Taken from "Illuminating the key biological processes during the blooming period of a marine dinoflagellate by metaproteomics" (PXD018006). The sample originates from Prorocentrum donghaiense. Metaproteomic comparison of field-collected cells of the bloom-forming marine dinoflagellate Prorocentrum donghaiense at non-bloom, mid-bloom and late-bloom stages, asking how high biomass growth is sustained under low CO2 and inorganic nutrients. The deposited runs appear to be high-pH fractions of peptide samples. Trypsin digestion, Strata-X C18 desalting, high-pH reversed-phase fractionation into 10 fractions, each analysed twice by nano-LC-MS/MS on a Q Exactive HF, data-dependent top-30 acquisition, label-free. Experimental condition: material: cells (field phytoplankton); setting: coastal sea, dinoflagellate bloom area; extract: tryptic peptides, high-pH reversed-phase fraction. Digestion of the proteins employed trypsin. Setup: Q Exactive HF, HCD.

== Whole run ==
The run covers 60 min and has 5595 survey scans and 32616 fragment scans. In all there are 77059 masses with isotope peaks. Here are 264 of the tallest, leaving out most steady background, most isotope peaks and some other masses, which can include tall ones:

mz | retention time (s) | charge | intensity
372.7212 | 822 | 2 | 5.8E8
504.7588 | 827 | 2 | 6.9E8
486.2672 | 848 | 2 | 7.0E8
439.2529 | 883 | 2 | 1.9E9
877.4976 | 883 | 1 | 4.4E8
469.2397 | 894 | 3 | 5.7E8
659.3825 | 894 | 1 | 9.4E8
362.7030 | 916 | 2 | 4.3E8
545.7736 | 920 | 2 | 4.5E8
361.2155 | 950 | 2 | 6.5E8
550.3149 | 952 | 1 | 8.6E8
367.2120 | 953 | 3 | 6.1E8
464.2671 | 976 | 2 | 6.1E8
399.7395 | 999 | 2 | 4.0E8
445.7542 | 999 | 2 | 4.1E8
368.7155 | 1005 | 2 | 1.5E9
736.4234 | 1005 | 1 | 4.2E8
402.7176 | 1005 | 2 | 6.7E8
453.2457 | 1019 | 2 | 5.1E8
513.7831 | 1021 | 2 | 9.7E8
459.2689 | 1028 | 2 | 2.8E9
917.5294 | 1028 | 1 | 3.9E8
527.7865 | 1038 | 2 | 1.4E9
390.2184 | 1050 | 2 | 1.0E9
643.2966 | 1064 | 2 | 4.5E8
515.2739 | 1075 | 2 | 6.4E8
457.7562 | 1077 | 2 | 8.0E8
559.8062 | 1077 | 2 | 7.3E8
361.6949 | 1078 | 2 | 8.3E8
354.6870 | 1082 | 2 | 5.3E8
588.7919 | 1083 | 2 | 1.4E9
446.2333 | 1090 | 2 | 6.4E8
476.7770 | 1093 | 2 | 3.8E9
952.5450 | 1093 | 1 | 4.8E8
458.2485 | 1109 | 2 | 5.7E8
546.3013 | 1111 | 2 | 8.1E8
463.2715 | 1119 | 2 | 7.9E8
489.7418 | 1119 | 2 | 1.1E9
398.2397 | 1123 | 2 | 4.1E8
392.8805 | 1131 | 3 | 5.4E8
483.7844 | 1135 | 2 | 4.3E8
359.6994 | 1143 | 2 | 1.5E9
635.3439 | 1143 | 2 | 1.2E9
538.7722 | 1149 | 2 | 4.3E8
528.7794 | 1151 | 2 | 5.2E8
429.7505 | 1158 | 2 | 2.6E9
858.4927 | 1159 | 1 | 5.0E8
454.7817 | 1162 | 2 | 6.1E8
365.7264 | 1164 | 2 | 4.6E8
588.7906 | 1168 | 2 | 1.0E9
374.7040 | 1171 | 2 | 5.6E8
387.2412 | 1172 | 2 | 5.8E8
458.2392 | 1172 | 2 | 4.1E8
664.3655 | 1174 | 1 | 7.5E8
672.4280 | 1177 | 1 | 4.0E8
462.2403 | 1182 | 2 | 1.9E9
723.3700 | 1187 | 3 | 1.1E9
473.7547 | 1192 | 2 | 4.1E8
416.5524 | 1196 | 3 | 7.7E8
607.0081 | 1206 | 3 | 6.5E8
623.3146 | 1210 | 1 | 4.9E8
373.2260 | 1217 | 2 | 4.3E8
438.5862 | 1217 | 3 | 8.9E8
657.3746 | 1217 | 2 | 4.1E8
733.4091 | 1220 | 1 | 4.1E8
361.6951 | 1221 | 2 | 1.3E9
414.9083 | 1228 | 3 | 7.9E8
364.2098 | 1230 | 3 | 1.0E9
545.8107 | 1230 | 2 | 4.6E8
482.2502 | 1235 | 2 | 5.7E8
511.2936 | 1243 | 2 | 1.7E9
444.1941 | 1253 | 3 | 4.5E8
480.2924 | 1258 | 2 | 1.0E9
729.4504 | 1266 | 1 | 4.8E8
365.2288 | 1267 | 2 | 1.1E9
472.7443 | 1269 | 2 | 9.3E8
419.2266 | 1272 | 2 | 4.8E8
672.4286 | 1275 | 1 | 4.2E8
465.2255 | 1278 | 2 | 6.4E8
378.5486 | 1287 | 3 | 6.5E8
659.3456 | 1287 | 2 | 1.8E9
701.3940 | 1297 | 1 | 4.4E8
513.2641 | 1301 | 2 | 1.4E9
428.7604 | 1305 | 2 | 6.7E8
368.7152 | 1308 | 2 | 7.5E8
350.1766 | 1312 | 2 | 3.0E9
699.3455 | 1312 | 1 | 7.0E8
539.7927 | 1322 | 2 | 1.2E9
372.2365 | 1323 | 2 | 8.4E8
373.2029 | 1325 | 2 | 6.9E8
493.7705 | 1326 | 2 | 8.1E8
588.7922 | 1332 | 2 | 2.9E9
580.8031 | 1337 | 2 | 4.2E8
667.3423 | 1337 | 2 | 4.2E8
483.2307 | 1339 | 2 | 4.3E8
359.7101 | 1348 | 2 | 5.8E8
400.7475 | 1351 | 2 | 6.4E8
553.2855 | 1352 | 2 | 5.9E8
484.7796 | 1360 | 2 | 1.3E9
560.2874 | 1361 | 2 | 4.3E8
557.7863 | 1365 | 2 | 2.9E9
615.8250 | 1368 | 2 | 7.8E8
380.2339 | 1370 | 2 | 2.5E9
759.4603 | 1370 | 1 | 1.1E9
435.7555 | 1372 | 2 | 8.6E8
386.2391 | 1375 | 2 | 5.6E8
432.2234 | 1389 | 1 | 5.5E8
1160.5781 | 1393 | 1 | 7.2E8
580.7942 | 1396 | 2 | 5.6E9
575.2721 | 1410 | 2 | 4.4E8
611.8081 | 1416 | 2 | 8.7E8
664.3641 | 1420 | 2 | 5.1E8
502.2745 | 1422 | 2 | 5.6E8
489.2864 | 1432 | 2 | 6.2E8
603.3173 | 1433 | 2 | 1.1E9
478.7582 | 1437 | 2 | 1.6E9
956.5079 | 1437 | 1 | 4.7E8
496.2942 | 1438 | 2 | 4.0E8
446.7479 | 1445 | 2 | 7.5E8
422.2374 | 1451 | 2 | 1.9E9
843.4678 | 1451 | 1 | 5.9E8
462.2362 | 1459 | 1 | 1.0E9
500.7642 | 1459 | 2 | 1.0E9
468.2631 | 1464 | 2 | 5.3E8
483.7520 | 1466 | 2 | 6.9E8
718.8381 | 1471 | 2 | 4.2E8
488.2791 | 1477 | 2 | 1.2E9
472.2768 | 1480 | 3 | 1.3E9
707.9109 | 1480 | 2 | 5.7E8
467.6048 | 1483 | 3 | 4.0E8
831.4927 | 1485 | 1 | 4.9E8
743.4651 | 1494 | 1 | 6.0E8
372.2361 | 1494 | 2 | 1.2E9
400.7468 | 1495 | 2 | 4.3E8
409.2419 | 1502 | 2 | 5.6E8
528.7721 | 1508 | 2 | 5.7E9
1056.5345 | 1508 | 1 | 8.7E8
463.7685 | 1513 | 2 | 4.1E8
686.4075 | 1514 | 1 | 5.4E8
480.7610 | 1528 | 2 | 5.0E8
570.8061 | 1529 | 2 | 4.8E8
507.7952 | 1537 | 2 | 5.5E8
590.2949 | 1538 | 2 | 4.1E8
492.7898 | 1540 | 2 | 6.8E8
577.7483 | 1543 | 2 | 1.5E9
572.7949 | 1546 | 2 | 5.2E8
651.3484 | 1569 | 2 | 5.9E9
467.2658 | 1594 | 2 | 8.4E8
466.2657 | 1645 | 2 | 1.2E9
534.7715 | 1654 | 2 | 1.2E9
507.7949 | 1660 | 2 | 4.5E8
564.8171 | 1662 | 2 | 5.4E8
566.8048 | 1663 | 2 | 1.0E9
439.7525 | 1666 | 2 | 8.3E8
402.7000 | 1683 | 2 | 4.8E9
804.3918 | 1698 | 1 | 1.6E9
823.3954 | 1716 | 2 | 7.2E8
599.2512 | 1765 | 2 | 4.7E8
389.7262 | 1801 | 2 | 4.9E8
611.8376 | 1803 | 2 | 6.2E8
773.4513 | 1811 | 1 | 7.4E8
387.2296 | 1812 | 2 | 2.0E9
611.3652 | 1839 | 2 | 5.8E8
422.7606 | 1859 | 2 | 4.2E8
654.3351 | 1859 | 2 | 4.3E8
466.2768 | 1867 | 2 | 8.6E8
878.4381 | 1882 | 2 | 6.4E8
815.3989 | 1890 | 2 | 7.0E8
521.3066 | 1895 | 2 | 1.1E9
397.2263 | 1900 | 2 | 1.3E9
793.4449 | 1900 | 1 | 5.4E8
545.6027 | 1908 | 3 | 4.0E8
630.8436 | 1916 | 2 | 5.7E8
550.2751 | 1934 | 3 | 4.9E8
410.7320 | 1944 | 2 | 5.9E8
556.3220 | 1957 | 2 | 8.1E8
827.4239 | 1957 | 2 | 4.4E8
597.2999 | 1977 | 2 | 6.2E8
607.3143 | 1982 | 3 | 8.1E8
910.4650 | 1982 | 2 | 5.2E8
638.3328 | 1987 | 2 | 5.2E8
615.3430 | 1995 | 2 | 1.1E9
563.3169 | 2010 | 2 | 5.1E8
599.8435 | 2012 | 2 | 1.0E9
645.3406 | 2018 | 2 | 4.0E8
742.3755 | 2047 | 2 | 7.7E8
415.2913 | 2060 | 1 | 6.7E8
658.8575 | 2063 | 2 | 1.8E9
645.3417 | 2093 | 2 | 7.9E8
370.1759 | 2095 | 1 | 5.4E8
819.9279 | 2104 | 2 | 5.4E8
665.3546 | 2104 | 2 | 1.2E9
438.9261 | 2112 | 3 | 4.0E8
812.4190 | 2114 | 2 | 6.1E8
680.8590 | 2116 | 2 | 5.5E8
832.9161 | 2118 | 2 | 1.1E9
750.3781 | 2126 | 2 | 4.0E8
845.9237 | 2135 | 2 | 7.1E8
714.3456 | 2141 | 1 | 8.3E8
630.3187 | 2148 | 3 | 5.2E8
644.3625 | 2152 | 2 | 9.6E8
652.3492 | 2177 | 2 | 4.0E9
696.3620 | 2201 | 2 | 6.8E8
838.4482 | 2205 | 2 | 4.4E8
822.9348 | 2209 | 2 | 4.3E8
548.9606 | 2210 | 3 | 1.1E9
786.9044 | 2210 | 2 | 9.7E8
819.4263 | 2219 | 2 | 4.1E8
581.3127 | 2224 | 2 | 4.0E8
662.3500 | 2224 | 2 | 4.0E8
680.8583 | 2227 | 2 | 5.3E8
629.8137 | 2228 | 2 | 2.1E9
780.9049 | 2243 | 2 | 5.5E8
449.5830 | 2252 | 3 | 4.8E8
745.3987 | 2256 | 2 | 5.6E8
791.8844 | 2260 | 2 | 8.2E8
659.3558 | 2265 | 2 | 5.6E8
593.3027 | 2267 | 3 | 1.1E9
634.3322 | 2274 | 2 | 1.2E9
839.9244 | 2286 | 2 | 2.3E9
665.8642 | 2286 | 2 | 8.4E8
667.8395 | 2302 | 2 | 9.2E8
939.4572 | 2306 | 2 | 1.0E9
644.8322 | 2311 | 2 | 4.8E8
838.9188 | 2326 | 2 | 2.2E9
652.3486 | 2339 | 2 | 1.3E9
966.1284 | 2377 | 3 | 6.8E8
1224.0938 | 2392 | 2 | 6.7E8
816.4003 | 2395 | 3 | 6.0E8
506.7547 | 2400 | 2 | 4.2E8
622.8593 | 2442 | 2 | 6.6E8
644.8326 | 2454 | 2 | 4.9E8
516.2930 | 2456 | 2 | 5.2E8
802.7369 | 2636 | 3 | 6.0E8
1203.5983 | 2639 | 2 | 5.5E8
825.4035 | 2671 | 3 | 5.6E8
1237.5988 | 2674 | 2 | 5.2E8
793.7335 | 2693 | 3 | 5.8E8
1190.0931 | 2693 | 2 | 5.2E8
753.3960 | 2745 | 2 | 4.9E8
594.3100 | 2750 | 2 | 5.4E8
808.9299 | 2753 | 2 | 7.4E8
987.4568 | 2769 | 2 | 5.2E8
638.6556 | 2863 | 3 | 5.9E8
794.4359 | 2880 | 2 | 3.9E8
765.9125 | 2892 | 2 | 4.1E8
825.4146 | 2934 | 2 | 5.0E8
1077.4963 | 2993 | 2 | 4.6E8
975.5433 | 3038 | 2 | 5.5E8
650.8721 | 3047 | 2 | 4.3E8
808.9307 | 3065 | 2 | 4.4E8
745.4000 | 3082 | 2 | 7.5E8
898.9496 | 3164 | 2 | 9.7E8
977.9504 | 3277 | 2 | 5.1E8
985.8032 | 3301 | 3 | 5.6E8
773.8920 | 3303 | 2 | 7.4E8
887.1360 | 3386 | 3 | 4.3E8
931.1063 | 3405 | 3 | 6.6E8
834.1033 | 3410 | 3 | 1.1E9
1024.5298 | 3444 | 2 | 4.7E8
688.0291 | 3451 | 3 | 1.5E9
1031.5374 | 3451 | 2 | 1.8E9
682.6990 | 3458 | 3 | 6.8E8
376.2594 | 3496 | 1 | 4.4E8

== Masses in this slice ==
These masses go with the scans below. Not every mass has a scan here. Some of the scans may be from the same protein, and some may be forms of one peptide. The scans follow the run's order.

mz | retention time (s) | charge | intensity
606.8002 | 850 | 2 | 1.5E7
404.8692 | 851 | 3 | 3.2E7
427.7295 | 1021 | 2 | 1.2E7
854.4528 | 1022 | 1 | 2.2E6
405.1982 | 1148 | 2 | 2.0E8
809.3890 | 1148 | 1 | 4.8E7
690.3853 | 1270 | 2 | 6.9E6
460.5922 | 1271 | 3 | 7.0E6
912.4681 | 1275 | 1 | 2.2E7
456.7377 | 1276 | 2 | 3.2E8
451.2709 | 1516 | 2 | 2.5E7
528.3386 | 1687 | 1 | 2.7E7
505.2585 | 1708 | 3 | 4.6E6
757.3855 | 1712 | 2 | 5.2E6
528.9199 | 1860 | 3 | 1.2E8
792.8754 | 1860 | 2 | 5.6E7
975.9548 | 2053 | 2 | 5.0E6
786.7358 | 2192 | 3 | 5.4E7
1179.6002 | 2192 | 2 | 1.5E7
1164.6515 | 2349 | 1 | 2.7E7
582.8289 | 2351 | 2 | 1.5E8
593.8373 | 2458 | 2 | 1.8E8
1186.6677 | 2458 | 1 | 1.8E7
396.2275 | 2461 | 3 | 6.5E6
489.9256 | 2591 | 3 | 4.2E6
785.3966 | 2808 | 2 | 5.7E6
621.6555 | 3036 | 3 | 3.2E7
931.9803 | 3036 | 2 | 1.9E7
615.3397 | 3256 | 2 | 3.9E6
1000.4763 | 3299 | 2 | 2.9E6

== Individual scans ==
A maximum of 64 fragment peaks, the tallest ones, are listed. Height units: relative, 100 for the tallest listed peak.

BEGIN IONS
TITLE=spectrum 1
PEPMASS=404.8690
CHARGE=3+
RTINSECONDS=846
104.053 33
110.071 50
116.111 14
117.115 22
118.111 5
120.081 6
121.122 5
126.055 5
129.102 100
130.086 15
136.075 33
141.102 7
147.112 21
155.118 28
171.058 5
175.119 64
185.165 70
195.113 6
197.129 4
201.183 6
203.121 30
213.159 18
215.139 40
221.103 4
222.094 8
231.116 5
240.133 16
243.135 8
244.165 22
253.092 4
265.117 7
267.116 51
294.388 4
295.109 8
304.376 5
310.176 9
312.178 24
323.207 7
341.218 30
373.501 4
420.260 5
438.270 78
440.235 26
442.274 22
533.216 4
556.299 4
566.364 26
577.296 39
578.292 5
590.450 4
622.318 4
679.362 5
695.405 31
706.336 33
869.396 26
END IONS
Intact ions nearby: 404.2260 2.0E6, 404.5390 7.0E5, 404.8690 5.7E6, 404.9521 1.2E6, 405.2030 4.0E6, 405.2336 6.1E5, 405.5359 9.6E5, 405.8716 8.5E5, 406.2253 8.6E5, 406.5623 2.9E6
Suggested sequence: IVMYEHQHR, probability 0.99
Source protein: Proteasome subunit beta (PCOR1329_LOCUS60874, A0ABN9VSU4, Prorocentrum cordatum)
Fragment assignments: [(175.119, "y1"), (312.178, "y2"), (440.235, "y3"), (577.296, "y4"), (706.336, "y5"), (869.396, "y6"), (213.159, "b2"), (185.165, "a2"), (104.053, "imm. M"), (110.071, "imm. H"), (136.075, "imm. Y")]

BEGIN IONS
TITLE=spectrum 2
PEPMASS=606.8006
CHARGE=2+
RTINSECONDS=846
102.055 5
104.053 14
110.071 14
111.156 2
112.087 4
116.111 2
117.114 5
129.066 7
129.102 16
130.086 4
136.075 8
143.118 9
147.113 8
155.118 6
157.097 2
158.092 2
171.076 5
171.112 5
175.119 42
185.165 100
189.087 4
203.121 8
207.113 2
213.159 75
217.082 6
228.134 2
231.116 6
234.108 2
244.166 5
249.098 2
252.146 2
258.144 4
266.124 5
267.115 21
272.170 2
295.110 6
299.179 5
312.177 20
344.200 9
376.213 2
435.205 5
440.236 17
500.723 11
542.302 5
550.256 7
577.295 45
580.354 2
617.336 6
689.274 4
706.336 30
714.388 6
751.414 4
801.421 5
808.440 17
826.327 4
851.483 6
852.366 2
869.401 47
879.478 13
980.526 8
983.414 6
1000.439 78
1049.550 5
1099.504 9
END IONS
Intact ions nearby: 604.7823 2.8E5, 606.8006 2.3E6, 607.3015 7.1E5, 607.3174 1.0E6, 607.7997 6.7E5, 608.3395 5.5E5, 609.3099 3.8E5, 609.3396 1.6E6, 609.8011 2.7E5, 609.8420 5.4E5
Same neutral mass as scan 1, at another charge and at about the same time. Recurring here: scan 1's b2, y1, y2, y3, y4, y5 and y6.
Suggested sequence: IVMYEHQHR, probability 0.99
Source protein: Proteasome subunit beta (PCOR1329_LOCUS60874, A0ABN9VSU4, Prorocentrum cordatum)
Fragment assignments: [(175.119, "y1"), (312.177, "y2"), (440.236, "y3"), (577.295, "y4"), (706.336, "y5"), (869.401, "y6"), (435.205, "y6^2"), (1000.439, "y7"), (500.723, "y7^2"), (1099.504, "y8"), (550.256, "y8^2"), (213.159, "b2"), (344.200, "b3"), (158.092, "y1-NH3"), (852.366, "y6-NH3"), (983.414, "y7-NH3"), (185.165, "a2"), (203.121, "int(VM-CO)"), (231.116, "int(VM)"), (266.124, "int(HQ)"), (267.115, "int(MY-CO)"), (295.110, "int(MY)"), (102.055, "imm. E"), (104.053, "imm. M"), (110.071, "imm. H"), (112.087, "imm. R-NH3"), (136.075, "imm. Y")]

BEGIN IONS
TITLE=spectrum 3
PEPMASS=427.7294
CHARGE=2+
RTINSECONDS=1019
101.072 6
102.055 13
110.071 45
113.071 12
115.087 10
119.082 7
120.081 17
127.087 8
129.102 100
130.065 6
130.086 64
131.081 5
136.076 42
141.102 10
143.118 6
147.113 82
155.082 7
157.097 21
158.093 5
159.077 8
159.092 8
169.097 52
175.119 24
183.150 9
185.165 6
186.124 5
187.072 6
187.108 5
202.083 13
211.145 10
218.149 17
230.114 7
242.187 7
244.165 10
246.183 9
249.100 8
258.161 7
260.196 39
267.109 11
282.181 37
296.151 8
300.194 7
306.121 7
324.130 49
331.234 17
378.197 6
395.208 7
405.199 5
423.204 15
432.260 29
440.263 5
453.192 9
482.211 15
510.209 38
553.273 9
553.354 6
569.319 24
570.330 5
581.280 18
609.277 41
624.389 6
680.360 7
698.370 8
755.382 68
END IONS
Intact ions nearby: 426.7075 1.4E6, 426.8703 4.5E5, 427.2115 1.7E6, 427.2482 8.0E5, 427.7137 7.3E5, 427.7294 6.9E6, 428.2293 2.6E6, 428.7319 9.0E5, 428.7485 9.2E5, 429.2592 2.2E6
Suggested sequence: VGEHWVK, probability 0.99
Source protein: Thioredoxin domain-containing protein (PCOR1329_LOCUS62105, A0ABN9VZ49, Prorocentrum cordatum)
Fragment assignments: [(147.113, "y1"), (246.183, "y2"), (432.260, "y3"), (569.319, "y4"), (755.382, "y6"), (378.197, "y6^2"), (157.097, "b2"), (609.277, "b5"), (130.086, "y1-NH3"), (129.102, "a2"), (581.280, "a5"), (159.077, "int(GE-CO)"), (187.072, "int(GE)"), (249.100, "int(EH-H2O)"), (267.109, "int(EH)"), (306.121, "int(GEH-H2O)"), (324.130, "int(GEH)"), (510.209, "int(GEHW)"), (102.055, "imm. E"), (110.071, "imm. H"), (159.092, "imm. W")]

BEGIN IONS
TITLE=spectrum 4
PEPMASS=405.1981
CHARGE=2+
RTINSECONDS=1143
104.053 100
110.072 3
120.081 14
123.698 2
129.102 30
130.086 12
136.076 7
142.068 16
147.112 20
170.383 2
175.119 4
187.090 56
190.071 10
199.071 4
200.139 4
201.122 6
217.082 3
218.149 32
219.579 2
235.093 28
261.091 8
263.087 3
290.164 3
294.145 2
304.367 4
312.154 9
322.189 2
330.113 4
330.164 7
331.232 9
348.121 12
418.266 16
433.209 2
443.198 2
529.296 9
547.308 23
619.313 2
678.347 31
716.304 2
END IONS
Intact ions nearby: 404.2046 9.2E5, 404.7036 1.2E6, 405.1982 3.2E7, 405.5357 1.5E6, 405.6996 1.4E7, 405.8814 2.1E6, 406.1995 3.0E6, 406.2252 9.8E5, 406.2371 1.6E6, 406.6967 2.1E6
Suggested sequence: MMESLAK, probability 0.99
Source protein: Elongation factor G (PCOR1329_LOCUS71859, A0ABN9WYW4, Prorocentrum cordatum)
Fragment assignments: [(147.112, "y1"), (218.149, "y2"), (331.232, "y3"), (418.266, "y4"), (547.308, "y5"), (678.347, "y6"), (263.087, "b2"), (129.102, "y1-H2O"), (130.086, "y1-NH3"), (200.139, "y2-H2O"), (201.122, "y2-NH3"), (529.296, "y5-H2O"), (235.093, "a2"), (199.071, "int(ES-H2O)"), (217.082, "int(ES)"), (261.091, "int(ME)"), (312.154, "int(ESL-H2O)"), (330.113, "int(MES-H2O)"), (330.164, "int(ESL)"), (348.121, "int(MES)"), (104.053, "imm. M")]

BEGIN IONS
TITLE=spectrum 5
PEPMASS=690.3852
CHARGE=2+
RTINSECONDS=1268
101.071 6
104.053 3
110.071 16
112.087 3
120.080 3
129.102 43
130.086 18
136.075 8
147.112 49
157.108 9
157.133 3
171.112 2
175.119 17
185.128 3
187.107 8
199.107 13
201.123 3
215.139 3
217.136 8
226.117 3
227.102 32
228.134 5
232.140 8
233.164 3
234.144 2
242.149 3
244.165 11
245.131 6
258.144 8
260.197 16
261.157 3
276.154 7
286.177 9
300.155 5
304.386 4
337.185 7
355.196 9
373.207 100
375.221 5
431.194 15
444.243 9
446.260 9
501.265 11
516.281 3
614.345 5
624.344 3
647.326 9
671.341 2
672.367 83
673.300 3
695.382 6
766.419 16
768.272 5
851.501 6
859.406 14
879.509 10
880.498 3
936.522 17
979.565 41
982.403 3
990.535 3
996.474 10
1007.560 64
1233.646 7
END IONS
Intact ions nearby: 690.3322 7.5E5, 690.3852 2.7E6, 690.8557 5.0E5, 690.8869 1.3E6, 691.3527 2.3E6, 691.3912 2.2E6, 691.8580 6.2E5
Suggested sequence: RPAEVAAAIGAPEK, probability 0.99
Source protein: Uncharacterized protein (PCOR1329_LOCUS56180, A0ABN9VB45, Prorocentrum cordatum)
Fragment assignments: [(147.112, "y1"), (276.154, "y2"), (373.207, "y3"), (444.243, "y4"), (501.265, "y5"), (614.345, "y6"), (624.344, "b6"), (695.382, "b7"), (766.419, "b8"), (879.509, "b9"), (936.522, "b10"), (1007.560, "b11"), (1233.646, "b13"), (129.102, "y1-H2O"), (130.086, "y1-NH3"), (258.144, "y2-H2O"), (355.196, "y3-H2O"), (990.535, "b11-NH3"), (979.565, "a11"), (157.133, "int(AI-CO)"), (171.112, "int(VA)"), (185.128, "int(AI)"), (199.107, "int(PE-CO)"), (226.117, "int(GAP)"), (227.102, "int(PE)"), (242.149, "int(VAA)"), (300.155, "int(AEV)"), (112.087, "imm. R-NH3")]

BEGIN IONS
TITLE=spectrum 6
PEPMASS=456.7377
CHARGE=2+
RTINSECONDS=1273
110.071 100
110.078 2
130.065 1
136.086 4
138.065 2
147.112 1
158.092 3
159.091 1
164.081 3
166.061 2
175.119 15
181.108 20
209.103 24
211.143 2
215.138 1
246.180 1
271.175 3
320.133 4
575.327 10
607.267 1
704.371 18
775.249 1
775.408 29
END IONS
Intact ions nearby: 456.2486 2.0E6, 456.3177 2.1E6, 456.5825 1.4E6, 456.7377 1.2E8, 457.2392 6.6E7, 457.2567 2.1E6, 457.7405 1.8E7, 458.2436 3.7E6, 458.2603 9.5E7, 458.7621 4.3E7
Suggested sequence: HAEWTLR, probability 0.99
Source protein: Cilia- and flagella-associated protein 206 (PCOR1329_LOCUS70294, A0ABN9WSZ1, Prorocentrum cordatum)
Fragment assignments: [(175.119, "y1"), (575.327, "y4"), (704.371, "y5"), (775.408, "y6"), (209.103, "b2"), (158.092, "y1-NH3"), (271.175, "y2-NH3"), (320.133, "b3-H2O"), (607.267, "b5-H2O"), (181.108, "a2"), (215.138, "int(TL)"), (110.071, "imm. H"), (159.091, "imm. W")]

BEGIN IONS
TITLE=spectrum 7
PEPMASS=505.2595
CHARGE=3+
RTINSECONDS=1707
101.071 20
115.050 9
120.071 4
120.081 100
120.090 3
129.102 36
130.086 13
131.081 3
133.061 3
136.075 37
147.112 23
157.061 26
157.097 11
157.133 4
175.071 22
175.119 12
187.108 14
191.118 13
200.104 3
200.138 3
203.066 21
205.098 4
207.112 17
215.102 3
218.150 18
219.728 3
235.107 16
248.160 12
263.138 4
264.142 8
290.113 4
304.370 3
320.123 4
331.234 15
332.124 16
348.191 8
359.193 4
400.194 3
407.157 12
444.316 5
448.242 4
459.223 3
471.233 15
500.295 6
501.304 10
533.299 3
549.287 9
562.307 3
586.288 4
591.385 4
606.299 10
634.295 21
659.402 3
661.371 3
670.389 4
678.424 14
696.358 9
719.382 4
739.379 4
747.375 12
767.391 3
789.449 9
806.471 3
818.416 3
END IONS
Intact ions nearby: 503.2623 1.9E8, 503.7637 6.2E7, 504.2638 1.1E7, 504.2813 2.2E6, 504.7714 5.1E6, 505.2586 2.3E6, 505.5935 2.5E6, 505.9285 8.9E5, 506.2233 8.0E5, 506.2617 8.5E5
Suggested sequence: RNEAYLAFTAETK, probability 0.99
Source protein: Cilia- and flagella-associated protein 206 (PCOR1329_LOCUS70294, A0ABN9WSZ1, Prorocentrum cordatum)
Fragment assignments: [(147.112, "y1"), (248.160, "y2"), (448.242, "y4"), (549.287, "y5"), (696.358, "y6"), (767.391, "y7"), (400.194, "b3"), (471.233, "b4"), (634.295, "b5"), (747.375, "b6"), (818.416, "b7"), (129.102, "y1-H2O"), (130.086, "y1-NH3"), (359.193, "y3-H2O"), (606.299, "a5"), (719.382, "a6"), (348.191, "int(AYL)"), (120.081, "imm. F"), (136.075, "imm. Y")]

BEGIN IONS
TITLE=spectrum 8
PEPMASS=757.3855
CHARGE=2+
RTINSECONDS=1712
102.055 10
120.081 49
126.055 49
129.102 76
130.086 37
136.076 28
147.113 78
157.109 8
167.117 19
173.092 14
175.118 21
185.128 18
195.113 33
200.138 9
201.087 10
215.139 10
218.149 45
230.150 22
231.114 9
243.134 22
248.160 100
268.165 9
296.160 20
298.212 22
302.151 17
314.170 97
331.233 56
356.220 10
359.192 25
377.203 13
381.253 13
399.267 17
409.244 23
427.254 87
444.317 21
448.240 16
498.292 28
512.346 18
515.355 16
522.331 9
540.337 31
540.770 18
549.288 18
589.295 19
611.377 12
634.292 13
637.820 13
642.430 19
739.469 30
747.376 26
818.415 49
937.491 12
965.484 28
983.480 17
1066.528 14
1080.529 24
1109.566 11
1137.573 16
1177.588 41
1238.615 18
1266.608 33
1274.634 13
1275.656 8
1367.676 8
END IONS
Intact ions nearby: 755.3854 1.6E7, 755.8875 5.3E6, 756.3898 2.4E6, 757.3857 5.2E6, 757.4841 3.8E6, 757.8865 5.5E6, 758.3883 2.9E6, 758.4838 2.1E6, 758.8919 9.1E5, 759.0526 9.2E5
The same neutral mass as scan 7, in a different charge state and at about the same time. Shared peaks include that scan's b5, b6, b7, y1, y2, y4 and y5.
Suggested sequence: RNEAYLAFTAETK, probability 0.99
Source protein: Cilia- and flagella-associated protein 206 (PCOR1329_LOCUS70294, A0ABN9WSZ1, Prorocentrum cordatum)
Fragment assignments: [(147.113, "y1"), (248.160, "y2"), (377.203, "y3"), (448.240, "y4"), (549.288, "y5"), (634.292, "b5"), (747.376, "b6"), (818.415, "b7"), (965.484, "b8"), (1066.528, "b9"), (1137.573, "b10"), (1266.608, "b11"), (129.102, "y1-H2O"), (130.086, "y1-NH3"), (230.150, "y2-H2O"), (359.192, "y3-H2O"), (937.491, "a8"), (1109.566, "a10"), (1238.615, "a11"), (102.055, "imm. E"), (120.081, "imm. F"), (136.076, "imm. Y")]
Likely interfering peptide: AAPPPPPETFGAYAK/2 at m/z 757.39, with y2 218.149, y9 983.480, y10 1080.529, y11 1177.588, y12 1274.634

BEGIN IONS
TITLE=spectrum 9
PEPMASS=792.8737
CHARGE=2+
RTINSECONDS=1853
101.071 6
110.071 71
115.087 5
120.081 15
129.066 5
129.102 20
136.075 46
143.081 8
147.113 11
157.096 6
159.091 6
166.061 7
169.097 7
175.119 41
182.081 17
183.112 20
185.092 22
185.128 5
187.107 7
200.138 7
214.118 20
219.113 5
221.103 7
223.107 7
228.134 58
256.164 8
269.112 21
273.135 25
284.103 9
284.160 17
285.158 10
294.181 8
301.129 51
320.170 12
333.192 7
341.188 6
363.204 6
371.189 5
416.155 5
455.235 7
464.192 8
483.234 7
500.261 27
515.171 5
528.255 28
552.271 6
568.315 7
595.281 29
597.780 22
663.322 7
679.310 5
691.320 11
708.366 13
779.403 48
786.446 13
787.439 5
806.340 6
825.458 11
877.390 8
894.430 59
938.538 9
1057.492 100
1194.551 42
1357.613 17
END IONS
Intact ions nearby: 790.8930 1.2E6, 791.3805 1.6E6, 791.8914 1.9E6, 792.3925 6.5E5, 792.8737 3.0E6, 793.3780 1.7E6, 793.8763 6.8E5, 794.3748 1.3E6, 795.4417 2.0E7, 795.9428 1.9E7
Suggested sequence: GAVYHYDAIGSFER, probability 0.99
Source protein: Proteasome subunit beta (PCOR1329_LOCUS60874, A0ABN9VSU4, Prorocentrum cordatum)
Fragment assignments: [(175.119, "y1"), (595.281, "y5"), (708.366, "y6"), (779.403, "y7"), (894.430, "y8"), (1057.492, "y9"), (1194.551, "y10"), (597.780, "y10^2"), (1357.613, "y11"), (679.310, "y11^2"), (129.066, "b2"), (228.134, "b3"), (528.255, "b5"), (691.320, "b6"), (806.340, "b7"), (877.390, "b8"), (101.071, "a2"), (200.138, "a3"), (500.261, "a5"), (663.322, "a6"), (185.128, "int(AI)"), (273.135, "int(YH-CO)"), (301.129, "int(YH)"), (416.155, "int(HYD)"), (464.192, "int(YHY)"), (110.071, "imm. H"), (120.081, "imm. F"), (136.075, "imm. Y")]

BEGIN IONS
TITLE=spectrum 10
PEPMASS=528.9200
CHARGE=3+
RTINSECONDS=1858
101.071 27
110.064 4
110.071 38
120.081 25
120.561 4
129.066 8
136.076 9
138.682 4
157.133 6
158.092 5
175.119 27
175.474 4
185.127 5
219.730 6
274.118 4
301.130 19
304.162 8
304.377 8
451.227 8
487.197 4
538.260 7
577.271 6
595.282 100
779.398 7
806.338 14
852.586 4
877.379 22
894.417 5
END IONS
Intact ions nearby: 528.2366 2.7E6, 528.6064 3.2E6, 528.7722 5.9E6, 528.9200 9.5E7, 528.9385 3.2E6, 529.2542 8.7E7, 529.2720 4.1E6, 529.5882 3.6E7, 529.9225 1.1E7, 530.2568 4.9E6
Same neutral mass as scan 9, at another charge and at about the same time. Shared peaks include scan 9's b2, b7, b8, y1, y5, y7 and y8.
Suggested sequence: GAVYHYDAIGSFER, probability 0.99
Source protein: Proteasome subunit beta (PCOR1329_LOCUS60874, A0ABN9VSU4, Prorocentrum cordatum)
Fragment assignments: [(175.119, "y1"), (304.162, "y2"), (451.227, "y3"), (538.260, "y4"), (595.282, "y5"), (779.398, "y7"), (894.417, "y8"), (129.066, "b2"), (806.338, "b7"), (877.379, "b8"), (158.092, "y1-NH3"), (577.271, "y5-H2O"), (101.071, "a2"), (157.133, "int(AI-CO)"), (185.127, "int(AI)"), (301.130, "int(YH)"), (110.071, "imm. H"), (120.081, "imm. F"), (136.076, "imm. Y")]

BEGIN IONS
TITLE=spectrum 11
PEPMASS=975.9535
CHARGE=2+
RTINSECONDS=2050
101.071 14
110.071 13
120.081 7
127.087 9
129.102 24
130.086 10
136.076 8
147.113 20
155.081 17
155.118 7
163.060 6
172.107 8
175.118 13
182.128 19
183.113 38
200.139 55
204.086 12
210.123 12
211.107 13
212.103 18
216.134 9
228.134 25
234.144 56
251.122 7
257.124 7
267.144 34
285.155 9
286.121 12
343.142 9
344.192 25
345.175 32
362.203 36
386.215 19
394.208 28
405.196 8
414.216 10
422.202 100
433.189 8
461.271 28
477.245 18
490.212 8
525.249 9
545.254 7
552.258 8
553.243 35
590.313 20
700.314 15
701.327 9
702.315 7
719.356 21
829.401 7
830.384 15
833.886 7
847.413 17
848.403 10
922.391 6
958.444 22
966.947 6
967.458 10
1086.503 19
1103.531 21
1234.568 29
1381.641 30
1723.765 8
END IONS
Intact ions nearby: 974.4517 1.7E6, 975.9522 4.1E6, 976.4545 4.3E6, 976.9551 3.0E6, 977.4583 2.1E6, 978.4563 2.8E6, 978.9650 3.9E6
Suggested sequence: QVGPGMFMQQQEEVQSK, probability 0.99
Source protein: J domain-containing protein (PCOR1329_LOCUS2361, A0ABN9PF13, Prorocentrum cordatum)
Fragment assignments: [(147.113, "y1"), (234.144, "y2"), (362.203, "y3"), (461.271, "y4"), (590.313, "y5"), (719.356, "y6"), (847.413, "y7"), (1103.531, "y9"), (1234.568, "y10"), (1381.641, "y11"), (833.886, "y14^2"), (1723.765, "y15"), (228.134, "b2"), (285.155, "b3"), (129.102, "y1-H2O"), (130.086, "y1-NH3"), (216.134, "y2-H2O"), (344.192, "y3-H2O"), (345.175, "y3-NH3"), (829.401, "y7-H2O"), (210.123, "b2-H2O"), (211.107, "b2-NH3"), (267.144, "b3-H2O"), (422.202, "b5-NH3"), (552.258, "b6-H2O"), (553.243, "b6-NH3"), (700.314, "b7-NH3"), (101.071, "a1"), (200.139, "a2"), (966.947, "p-H2O^2"), (127.087, "int(GP-CO)"), (155.081, "int(GP)"), (212.103, "int(GPG)"), (257.124, "int(QQ)"), (286.121, "int(PGM)"), (343.142, "int(GPGM)"), (433.189, "int(PGMF)"), (120.081, "imm. F")]

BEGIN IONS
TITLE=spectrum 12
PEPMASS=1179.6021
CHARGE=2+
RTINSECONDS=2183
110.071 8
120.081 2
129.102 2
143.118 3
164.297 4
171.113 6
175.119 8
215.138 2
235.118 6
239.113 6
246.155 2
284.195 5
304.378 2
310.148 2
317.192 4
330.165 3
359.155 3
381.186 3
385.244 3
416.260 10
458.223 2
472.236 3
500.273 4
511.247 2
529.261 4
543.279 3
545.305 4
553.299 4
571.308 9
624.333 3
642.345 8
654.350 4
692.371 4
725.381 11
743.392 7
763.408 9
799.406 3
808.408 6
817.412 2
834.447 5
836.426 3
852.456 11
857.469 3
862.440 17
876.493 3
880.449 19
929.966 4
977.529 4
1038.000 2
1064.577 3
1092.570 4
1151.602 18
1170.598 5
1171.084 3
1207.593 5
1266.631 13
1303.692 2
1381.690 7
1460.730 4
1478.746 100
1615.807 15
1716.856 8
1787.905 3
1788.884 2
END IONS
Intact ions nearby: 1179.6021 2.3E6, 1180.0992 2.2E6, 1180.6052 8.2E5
Suggested sequence: TTVVDAATHPVDSSTIAFEVAAR, probability 0.99
Source protein: Elongation factor G (PCOR1329_LOCUS71859, A0ABN9WYW4, Prorocentrum cordatum)
Fragment assignments: [(175.119, "y1"), (246.155, "y2"), (317.192, "y3"), (416.260, "y4"), (545.305, "y5"), (692.371, "y6"), (763.408, "y7"), (876.493, "y8"), (1064.577, "y10"), (1151.602, "y11"), (1266.631, "y12"), (1092.570, "b11"), (1207.593, "b12"), (1170.598, "p-H2O^2"), (1171.084, "p-NH3^2"), (310.148, "int(ATH)"), (359.155, "int(DAAT)"), (381.186, "int(AATH)"), (110.071, "imm. H"), (120.081, "imm. F")]

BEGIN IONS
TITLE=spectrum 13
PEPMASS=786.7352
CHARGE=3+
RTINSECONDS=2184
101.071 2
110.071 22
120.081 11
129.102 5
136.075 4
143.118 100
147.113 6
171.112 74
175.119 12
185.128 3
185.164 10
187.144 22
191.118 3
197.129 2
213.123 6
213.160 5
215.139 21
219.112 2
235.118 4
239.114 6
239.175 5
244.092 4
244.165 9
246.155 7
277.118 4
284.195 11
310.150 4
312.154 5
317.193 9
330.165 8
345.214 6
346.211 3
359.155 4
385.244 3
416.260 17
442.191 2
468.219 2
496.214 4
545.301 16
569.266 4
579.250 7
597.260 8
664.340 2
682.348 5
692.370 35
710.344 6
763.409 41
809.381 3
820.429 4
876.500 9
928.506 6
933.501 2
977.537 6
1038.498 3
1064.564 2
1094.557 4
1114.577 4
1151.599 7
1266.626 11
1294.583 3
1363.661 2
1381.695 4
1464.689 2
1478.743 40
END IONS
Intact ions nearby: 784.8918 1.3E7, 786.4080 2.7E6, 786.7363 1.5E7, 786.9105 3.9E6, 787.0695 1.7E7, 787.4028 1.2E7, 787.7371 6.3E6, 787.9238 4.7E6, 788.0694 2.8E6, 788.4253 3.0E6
Same neutral mass as scan 12, at another charge and at about the same time. Recurring here: scan 12's y4, y5, y6, y7, y8, y10, y11 and y12.
Suggested sequence: TTVVDAATHPVDSSTIAFEVAAR, probability 0.99
Source protein: Elongation factor G (PCOR1329_LOCUS71859, A0ABN9WYW4, Prorocentrum cordatum)
Fragment assignments: [(175.119, "y1"), (246.155, "y2"), (317.193, "y3"), (416.260, "y4"), (545.301, "y5"), (692.370, "y6"), (763.409, "y7"), (876.500, "y8"), (977.537, "y9"), (1064.564, "y10"), (1151.599, "y11"), (1266.626, "y12"), (1464.689, "b15-H2O"), (310.150, "int(ATH)"), (312.154, "int(PVD)"), (359.155, "int(DAAT)"), (110.071, "imm. H"), (120.081, "imm. F")]

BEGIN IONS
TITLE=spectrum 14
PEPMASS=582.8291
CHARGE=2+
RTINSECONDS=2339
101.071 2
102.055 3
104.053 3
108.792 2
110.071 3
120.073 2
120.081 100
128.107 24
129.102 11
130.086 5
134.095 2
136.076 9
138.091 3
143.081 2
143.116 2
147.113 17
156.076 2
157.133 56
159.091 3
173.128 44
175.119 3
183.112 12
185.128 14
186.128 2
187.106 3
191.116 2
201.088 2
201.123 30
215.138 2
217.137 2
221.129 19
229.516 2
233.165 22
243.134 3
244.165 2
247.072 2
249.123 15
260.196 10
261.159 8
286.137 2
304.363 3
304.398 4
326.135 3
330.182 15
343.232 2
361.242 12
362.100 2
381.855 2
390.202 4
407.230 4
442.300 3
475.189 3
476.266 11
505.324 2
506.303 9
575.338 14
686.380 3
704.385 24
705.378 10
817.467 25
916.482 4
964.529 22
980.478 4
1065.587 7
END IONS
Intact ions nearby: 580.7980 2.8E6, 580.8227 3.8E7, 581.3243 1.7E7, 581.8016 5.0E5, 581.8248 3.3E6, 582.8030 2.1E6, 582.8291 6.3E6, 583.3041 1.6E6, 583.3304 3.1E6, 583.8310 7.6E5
Suggested sequence: VTFLEVDTLK, probability 0.99
Source protein: Uncharacterized protein (PCOR1329_LOCUS57046, A0ABN9VDH7, Prorocentrum cordatum)
Fragment assignments: [(147.113, "y1"), (260.196, "y2"), (361.242, "y3"), (476.266, "y4"), (575.338, "y5"), (704.385, "y6"), (817.467, "y7"), (964.529, "y8"), (1065.587, "y9"), (201.123, "b2"), (129.102, "y1-H2O"), (130.086, "y1-NH3"), (343.232, "y3-H2O"), (686.380, "y6-H2O"), (183.112, "b2-H2O"), (330.182, "b3-H2O"), (173.128, "a2"), (215.138, "int(TL)"), (221.129, "int(TF-CO)"), (233.165, "int(FL-CO)"), (243.134, "int(LE)"), (249.123, "int(TF)"), (261.159, "int(FL)"), (390.202, "int(FLE)"), (102.055, "imm. E"), (120.081, "imm. F")]

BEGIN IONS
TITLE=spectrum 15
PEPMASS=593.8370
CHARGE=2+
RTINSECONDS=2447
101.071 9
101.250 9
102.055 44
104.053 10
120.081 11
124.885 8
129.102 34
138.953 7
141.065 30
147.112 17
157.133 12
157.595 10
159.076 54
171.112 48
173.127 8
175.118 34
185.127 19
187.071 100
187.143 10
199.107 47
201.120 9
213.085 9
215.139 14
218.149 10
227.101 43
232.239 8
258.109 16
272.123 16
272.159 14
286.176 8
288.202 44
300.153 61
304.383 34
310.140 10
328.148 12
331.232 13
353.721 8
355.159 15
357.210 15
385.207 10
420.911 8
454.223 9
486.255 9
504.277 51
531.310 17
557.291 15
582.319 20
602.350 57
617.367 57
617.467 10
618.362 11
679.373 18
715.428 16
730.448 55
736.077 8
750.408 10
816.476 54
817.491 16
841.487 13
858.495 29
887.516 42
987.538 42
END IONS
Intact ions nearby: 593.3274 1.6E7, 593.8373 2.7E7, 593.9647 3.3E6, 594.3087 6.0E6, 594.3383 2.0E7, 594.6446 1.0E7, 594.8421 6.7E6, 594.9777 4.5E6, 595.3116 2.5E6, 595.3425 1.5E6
Suggested sequence: GEIATLAAEIAK, probability 0.99
Source protein: Cilia- and flagella-associated protein 206 (PCOR1329_LOCUS70294, A0ABN9WSZ1, Prorocentrum cordatum)
Fragment assignments: [(147.112, "y1"), (218.149, "y2"), (331.232, "y3"), (531.310, "y5"), (602.350, "y6"), (715.428, "y7"), (816.476, "y8"), (887.516, "y9"), (187.071, "b2"), (300.153, "b3"), (129.102, "y1-H2O"), (201.120, "y2-NH3"), (454.223, "b5-H2O"), (159.076, "a2"), (272.159, "a3"), (272.123, "int(AAE)"), (286.176, "int(IAT)"), (357.210, "int(ATLA)"), (385.207, "int(LAAE)"), (102.055, "imm. E")]

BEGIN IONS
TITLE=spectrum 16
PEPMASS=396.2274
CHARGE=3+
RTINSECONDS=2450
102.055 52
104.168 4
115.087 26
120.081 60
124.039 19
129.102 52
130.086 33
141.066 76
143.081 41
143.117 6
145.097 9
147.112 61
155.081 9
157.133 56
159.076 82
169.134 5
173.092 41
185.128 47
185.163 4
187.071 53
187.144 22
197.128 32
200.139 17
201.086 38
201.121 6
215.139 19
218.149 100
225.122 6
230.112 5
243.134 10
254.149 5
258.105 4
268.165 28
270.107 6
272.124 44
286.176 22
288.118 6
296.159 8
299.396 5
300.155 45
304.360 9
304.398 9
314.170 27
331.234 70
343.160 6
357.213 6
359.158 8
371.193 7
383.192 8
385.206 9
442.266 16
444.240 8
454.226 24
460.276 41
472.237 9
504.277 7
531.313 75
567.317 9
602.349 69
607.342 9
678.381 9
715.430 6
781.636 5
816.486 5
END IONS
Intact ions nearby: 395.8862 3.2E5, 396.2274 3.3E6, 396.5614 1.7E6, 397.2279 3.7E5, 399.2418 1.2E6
Same neutral mass as scan 15, at another charge and at about the same time. Recurring here: that scan's b3, y1, y2, y3, y5, y6, y7 and y8.
Suggested sequence: GEIATLAAEIAK, probability 0.99
Source protein: Cilia- and flagella-associated protein 206 (PCOR1329_LOCUS70294, A0ABN9WSZ1, Prorocentrum cordatum)
Fragment assignments: [(147.112, "y1"), (218.149, "y2"), (331.234, "y3"), (460.276, "y4"), (531.313, "y5"), (602.349, "y6"), (715.430, "y7"), (816.486, "y8"), (187.071, "b2"), (300.155, "b3"), (371.193, "b4"), (472.237, "b5"), (129.102, "y1-H2O"), (130.086, "y1-NH3"), (200.139, "y2-H2O"), (201.121, "y2-NH3"), (442.266, "y4-H2O"), (454.226, "b5-H2O"), (567.317, "b6-H2O"), (159.076, "a2"), (115.087, "int(AA-CO)"), (143.081, "int(AA)"), (145.097, "int(AT-CO)"), (155.081, "int(AT-H2O)"), (157.133, "int(IA-CO)"), (173.092, "int(AT)"), (185.128, "int(IA)"), (187.144, "int(TL-CO)"), (197.128, "int(TL-H2O)"), (201.086, "int(AE)"), (215.139, "int(TL)"), (225.122, "int(EI-H2O)"), (243.134, "int(EI)"), (268.165, "int(IAT-H2O)"), (272.124, "int(AAE)"), (286.176, "int(IAT)"), (296.159, "int(EIA-H2O)"), (314.170, "int(EIA)"), (357.213, "int(ATLA)"), (385.206, "int(LAAE)"), (102.055, "imm. E")]

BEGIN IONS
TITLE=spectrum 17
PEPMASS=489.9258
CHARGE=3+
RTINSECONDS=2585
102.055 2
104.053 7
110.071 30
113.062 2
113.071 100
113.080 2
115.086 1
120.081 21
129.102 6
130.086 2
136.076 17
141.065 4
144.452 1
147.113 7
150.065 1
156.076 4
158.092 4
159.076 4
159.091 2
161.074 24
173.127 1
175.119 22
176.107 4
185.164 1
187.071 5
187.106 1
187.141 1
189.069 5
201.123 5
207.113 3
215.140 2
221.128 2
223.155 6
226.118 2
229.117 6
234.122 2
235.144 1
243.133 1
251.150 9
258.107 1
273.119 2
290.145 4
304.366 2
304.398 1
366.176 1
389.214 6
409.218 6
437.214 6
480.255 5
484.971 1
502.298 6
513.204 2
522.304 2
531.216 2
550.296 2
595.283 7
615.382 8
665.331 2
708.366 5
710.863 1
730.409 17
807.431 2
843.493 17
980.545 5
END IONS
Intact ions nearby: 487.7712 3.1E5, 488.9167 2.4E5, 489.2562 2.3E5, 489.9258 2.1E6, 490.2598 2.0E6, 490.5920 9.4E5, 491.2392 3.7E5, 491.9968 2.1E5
Suggested sequence: GMGELHLDIIVDR, probability 0.99
Source protein: Elongation factor G (PCOR1329_LOCUS71859, A0ABN9WYW4, Prorocentrum cordatum)
Fragment assignments: [(175.119, "y1"), (290.145, "y2"), (389.214, "y3"), (502.298, "y4"), (615.382, "y5"), (730.409, "y6"), (843.493, "y7"), (980.545, "y8"), (189.069, "b2"), (158.092, "y1-NH3"), (273.119, "y2-NH3"), (161.074, "a2"), (366.176, "int(HLD)"), (437.214, "int(GELH)"), (102.055, "imm. E"), (104.053, "imm. M"), (110.071, "imm. H")]

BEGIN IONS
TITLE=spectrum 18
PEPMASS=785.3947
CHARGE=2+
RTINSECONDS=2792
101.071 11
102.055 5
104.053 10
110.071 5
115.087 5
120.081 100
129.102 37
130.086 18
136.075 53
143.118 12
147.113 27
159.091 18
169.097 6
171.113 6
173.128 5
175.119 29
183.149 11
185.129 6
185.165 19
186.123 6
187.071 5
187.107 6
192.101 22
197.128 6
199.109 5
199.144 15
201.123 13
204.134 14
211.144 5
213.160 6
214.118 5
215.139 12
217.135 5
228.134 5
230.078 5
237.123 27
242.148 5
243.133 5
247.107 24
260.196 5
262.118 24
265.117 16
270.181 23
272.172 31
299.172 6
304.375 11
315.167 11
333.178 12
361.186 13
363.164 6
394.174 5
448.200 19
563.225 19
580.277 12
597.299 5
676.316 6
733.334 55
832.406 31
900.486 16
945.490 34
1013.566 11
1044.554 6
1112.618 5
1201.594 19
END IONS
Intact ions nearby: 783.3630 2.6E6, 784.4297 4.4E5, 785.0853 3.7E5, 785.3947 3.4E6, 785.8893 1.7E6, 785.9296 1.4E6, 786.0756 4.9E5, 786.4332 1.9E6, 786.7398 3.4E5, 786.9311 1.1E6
Suggested sequence: YTFNVLVGIDDEGK, probability 0.99
Source protein: Proteasome subunit beta (PCOR1329_LOCUS60874, A0ABN9VSU4, Prorocentrum cordatum)
Fragment assignments: [(147.113, "y1"), (204.134, "y2"), (333.178, "y3"), (448.200, "y4"), (563.225, "y5"), (676.316, "y6"), (733.334, "y7"), (832.406, "y8"), (945.490, "y9"), (1044.554, "y10"), (265.117, "b2"), (129.102, "y1-H2O"), (130.086, "y1-NH3"), (186.123, "y2-H2O"), (187.107, "y2-NH3"), (315.167, "y3-H2O"), (247.107, "b2-H2O"), (394.174, "b3-H2O"), (237.123, "a2"), (143.118, "int(GI-CO)"), (171.113, "int(GI)"), (185.165, "int(VL-CO)"), (187.071, "int(EG)"), (213.160, "int(VL)"), (214.118, "int(NV)"), (262.118, "int(FN)"), (270.181, "int(LVG)"), (361.186, "int(FNV)"), (363.164, "int(TFN)"), (102.055, "imm. E"), (120.081, "imm. F"), (136.075, "imm. Y")]

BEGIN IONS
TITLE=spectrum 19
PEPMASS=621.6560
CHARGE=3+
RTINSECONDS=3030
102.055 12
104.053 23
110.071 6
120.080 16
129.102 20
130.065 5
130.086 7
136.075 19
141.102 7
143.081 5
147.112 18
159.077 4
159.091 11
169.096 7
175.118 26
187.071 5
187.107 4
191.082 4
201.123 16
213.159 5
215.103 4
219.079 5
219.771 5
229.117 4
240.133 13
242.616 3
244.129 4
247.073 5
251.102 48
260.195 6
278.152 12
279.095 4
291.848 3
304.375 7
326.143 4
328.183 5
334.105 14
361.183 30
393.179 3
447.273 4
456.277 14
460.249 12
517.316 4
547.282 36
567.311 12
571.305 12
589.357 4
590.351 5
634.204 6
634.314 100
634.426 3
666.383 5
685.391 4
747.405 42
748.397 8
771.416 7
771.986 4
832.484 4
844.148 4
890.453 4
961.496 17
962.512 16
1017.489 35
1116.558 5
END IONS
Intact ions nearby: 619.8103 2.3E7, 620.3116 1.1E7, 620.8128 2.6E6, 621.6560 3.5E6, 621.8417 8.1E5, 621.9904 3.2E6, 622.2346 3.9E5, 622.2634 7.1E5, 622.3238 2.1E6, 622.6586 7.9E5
Suggested sequence: DKIVDLSMDVLSSVGER, probability 0.99
Source protein: Proteasome subunit beta (PCOR1329_LOCUS60874, A0ABN9VSU4, Prorocentrum cordatum)
Fragment assignments: [(175.118, "y1"), (361.183, "y3"), (460.249, "y4"), (547.282, "y5"), (634.314, "y6"), (747.405, "y7"), (961.496, "y9"), (244.129, "b2"), (456.277, "b4"), (571.305, "b5"), (771.416, "b7"), (1017.489, "b9"), (1116.558, "b10"), (666.383, "b6-H2O"), (159.077, "int(GE-CO)"), (169.096, "int(SV-H2O)"), (187.071, "int(GE)"), (187.107, "int(SV)"), (201.123, "int(LS)"), (213.159, "int(IV)"), (215.103, "int(VD)"), (219.079, "int(SM)"), (229.117, "int(DL)"), (247.073, "int(MD)"), (328.183, "int(IVD)"), (334.105, "int(SMD)"), (102.055, "imm. E"), (104.053, "imm. M")]

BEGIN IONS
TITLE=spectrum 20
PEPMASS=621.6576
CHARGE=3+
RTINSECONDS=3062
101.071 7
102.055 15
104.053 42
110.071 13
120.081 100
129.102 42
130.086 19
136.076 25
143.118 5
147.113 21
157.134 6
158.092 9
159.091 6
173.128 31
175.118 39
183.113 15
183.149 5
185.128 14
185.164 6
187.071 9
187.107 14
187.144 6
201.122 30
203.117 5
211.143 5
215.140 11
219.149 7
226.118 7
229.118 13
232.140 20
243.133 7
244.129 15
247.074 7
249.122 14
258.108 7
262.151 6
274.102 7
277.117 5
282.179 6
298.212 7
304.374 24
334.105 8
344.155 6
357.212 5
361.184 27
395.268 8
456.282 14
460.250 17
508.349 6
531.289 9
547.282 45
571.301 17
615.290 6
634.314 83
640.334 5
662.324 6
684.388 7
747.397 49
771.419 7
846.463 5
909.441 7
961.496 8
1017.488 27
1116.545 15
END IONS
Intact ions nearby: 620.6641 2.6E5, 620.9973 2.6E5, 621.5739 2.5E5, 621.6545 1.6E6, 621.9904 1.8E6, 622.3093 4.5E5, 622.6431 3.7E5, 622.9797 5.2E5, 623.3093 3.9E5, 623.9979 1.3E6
Same precursor as scan 19. Shared peaks include scan 19's b10, y1, y3, y4, y5, y6, y7 and y9.
Suggested sequence: DKIVDLSMDVLSSVGER, probability 0.99
Source protein: Proteasome subunit beta (PCOR1329_LOCUS60874, A0ABN9VSU4, Prorocentrum cordatum)
Fragment assignments: [(175.118, "y1"), (361.184, "y3"), (460.250, "y4"), (547.282, "y5"), (634.314, "y6"), (747.397, "y7"), (846.463, "y8"), (961.496, "y9"), (244.129, "b2"), (357.212, "b3"), (456.282, "b4"), (571.301, "b5"), (684.388, "b6"), (771.419, "b7"), (1017.488, "b9"), (1116.545, "b10"), (158.092, "y1-NH3"), (344.155, "y3-NH3"), (226.118, "b2-H2O"), (173.128, "int(LS-CO)"), (183.113, "int(LS-H2O)"), (187.071, "int(GE)"), (187.107, "int(SV)"), (201.122, "int(LS)"), (229.118, "int(DL)"), (247.074, "int(MD)"), (334.105, "int(SMD)"), (102.055, "imm. E"), (104.053, "imm. M")]

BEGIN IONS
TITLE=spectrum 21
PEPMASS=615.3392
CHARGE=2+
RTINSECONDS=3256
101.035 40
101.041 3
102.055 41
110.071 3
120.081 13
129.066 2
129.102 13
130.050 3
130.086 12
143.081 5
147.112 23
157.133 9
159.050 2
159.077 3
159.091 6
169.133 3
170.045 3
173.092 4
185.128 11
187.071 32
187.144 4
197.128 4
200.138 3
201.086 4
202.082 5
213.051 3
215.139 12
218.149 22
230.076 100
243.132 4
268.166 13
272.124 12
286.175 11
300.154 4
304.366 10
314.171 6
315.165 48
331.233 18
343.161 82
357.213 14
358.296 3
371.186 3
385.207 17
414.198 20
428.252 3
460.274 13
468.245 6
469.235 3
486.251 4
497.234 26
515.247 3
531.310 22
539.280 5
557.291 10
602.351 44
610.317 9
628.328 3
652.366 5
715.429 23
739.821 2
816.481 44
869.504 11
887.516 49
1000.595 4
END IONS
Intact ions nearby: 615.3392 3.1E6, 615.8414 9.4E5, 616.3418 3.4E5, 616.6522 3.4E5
Relative to scan 16, the neutral mass is about 43.00 Da heavier. The peaks in common include that scan's y1, y2, y3, y4, y5, y6, y7 and y8. Shifted by that mass: scan 16's b2 to 230.076, b3 to 343.161, b4 to 414.198, b5 to 515.247.
Suggested sequence: (carb)-GEIATLAAEIAK, probability 0.85
Source protein: Cilia- and flagella-associated protein 206 (PCOR1329_LOCUS70294, A0ABN9WSZ1, Prorocentrum cordatum)
Fragment assignments: [(147.112, "y1"), (218.149, "y2"), (331.233, "y3"), (460.274, "y4"), (531.310, "y5"), (602.351, "y6"), (715.429, "y7"), (816.481, "y8"), (887.516, "y9"), (1000.595, "y10"), (101.035, "b1"), (230.076, "b2"), (343.161, "b3"), (414.198, "b4"), (515.247, "b5"), (628.328, "b6"), (129.102, "y1-H2O"), (130.086, "y1-NH3"), (200.138, "y2-H2O"), (869.504, "y9-H2O"), (497.234, "b5-H2O"), (610.317, "b6-H2O"), (202.082, "a2"), (315.165, "a3"), (143.081, "int(AA)"), (157.133, "int(IA-CO)"), (173.092, "int(AT)"), (185.128, "int(IA)"), (187.144, "int(TL-CO)"), (197.128, "int(TL-H2O)"), (201.086, "int(AE)"), (215.139, "int(TL)"), (243.132, "int(EI)"), (268.166, "int(IAT-H2O)"), (272.124, "int(AAE)"), (286.175, "int(IAT)"), (314.171, "int(EIA)"), (357.213, "int(ATLA)"), (385.207, "int(LAAE)"), (102.055, "imm. E")]

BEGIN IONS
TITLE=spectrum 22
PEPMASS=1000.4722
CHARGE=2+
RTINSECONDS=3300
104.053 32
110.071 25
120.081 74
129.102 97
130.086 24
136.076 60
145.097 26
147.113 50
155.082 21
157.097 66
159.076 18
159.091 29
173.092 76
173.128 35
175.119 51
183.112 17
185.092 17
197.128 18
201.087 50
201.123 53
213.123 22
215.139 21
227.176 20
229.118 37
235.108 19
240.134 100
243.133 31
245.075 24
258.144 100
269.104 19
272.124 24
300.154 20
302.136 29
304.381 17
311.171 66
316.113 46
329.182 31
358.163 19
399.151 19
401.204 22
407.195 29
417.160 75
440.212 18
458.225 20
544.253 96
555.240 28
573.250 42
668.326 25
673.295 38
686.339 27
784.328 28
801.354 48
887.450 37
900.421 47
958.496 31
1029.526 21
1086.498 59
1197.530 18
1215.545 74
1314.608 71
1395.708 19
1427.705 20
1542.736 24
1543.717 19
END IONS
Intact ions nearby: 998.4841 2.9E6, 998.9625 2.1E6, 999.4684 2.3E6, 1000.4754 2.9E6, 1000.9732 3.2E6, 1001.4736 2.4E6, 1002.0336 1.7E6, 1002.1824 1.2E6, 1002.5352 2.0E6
Suggested sequence: no confident match

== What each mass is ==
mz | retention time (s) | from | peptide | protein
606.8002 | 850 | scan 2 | IVMYEHQHR | Proteasome subunit beta (A0ABN9VSU4)
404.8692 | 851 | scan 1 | IVMYEHQHR | Proteasome subunit beta (A0ABN9VSU4)
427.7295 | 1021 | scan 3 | VGEHWVK | Thioredoxin domain-containing protein (A0ABN9VZ49)
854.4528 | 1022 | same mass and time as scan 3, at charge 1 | VGEHWVK | Thioredoxin domain-containing protein (A0ABN9VZ49)
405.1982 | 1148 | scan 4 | MMESLAK | Elongation factor G (A0ABN9WYW4)
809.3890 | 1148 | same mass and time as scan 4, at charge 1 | MMESLAK | Elongation factor G (A0ABN9WYW4)
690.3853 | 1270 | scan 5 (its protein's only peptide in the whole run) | RPAEVAAAIGAPEK | Uncharacterized protein (A0ABN9VB45) (rests on one peptide)
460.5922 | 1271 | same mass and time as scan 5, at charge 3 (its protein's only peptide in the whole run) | RPAEVAAAIGAPEK | Uncharacterized protein (A0ABN9VB45) (rests on one peptide)
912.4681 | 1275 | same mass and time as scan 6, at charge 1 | HAEWTLR | Cilia- and flagella-associated protein 206 (A0ABN9WSZ1)
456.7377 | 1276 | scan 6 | HAEWTLR | Cilia- and flagella-associated protein 206 (A0ABN9WSZ1)
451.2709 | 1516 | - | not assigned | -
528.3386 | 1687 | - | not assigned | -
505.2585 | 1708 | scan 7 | RNEAYLAFTAETK | Cilia- and flagella-associated protein 206 (A0ABN9WSZ1)
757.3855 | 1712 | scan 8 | RNEAYLAFTAETK | Cilia- and flagella-associated protein 206 (A0ABN9WSZ1)
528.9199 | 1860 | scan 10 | GAVYHYDAIGSFER | Proteasome subunit beta (A0ABN9VSU4)
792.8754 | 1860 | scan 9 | GAVYHYDAIGSFER | Proteasome subunit beta (A0ABN9VSU4)
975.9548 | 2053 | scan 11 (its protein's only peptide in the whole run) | QVGPGMFMQQQEEVQSK | J domain-containing protein (A0ABN9PF13) (rests on one peptide)
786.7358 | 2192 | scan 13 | TTVVDAATHPVDSSTIAFEVAAR | Elongation factor G (A0ABN9WYW4)
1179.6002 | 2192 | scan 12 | TTVVDAATHPVDSSTIAFEVAAR | Elongation factor G (A0ABN9WYW4)
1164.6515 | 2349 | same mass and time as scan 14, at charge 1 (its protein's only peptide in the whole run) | VTFLEVDTLK | Uncharacterized protein (A0ABN9VDH7) (rests on one peptide)
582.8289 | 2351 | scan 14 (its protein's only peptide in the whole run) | VTFLEVDTLK | Uncharacterized protein (A0ABN9VDH7) (rests on one peptide)
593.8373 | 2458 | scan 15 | GEIATLAAEIAK | Cilia- and flagella-associated protein 206 (A0ABN9WSZ1)
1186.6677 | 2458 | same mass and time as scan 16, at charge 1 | GEIATLAAEIAK | Cilia- and flagella-associated protein 206 (A0ABN9WSZ1)
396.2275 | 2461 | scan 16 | GEIATLAAEIAK | Cilia- and flagella-associated protein 206 (A0ABN9WSZ1)
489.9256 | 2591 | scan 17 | GMGELHLDIIVDR | Elongation factor G (A0ABN9WYW4)
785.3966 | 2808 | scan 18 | YTFNVLVGIDDEGK | Proteasome subunit beta (A0ABN9VSU4)
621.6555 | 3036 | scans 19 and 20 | DKIVDLSMDVLSSVGER | Proteasome subunit beta (A0ABN9VSU4)
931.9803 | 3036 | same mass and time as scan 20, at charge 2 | DKIVDLSMDVLSSVGER | Proteasome subunit beta (A0ABN9VSU4)
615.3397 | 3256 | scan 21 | (carb)-GEIATLAAEIAK | Cilia- and flagella-associated protein 206 (A0ABN9WSZ1)
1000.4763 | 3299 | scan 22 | not assigned | -

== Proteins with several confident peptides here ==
- Scans 1, 2, 9, 10, 18, 19 and 20: 4 peptides of Proteasome subunit beta (PCOR1329_LOCUS60874, A0ABN9VSU4, Prorocentrum cordatum). These scans cover residues 79-87, 112-139 and 175-191 of its 219 residues.
- Scans 4, 12, 13 and 17: 3 peptides of Elongation factor G (PCOR1329_LOCUS71859, A0ABN9WYW4, Prorocentrum cordatum). These scans cover residues 83-89, 112-124 and 223-245 of its 348 residues.
- Scans 6, 7, 8, 15, 16 and 21: 3 peptides of Cilia- and flagella-associated protein 206 (PCOR1329_LOCUS70294, A0ABN9WSZ1, Prorocentrum cordatum). These scans cover residues 92-103, 125-137 and 304-310 of its 750 residues.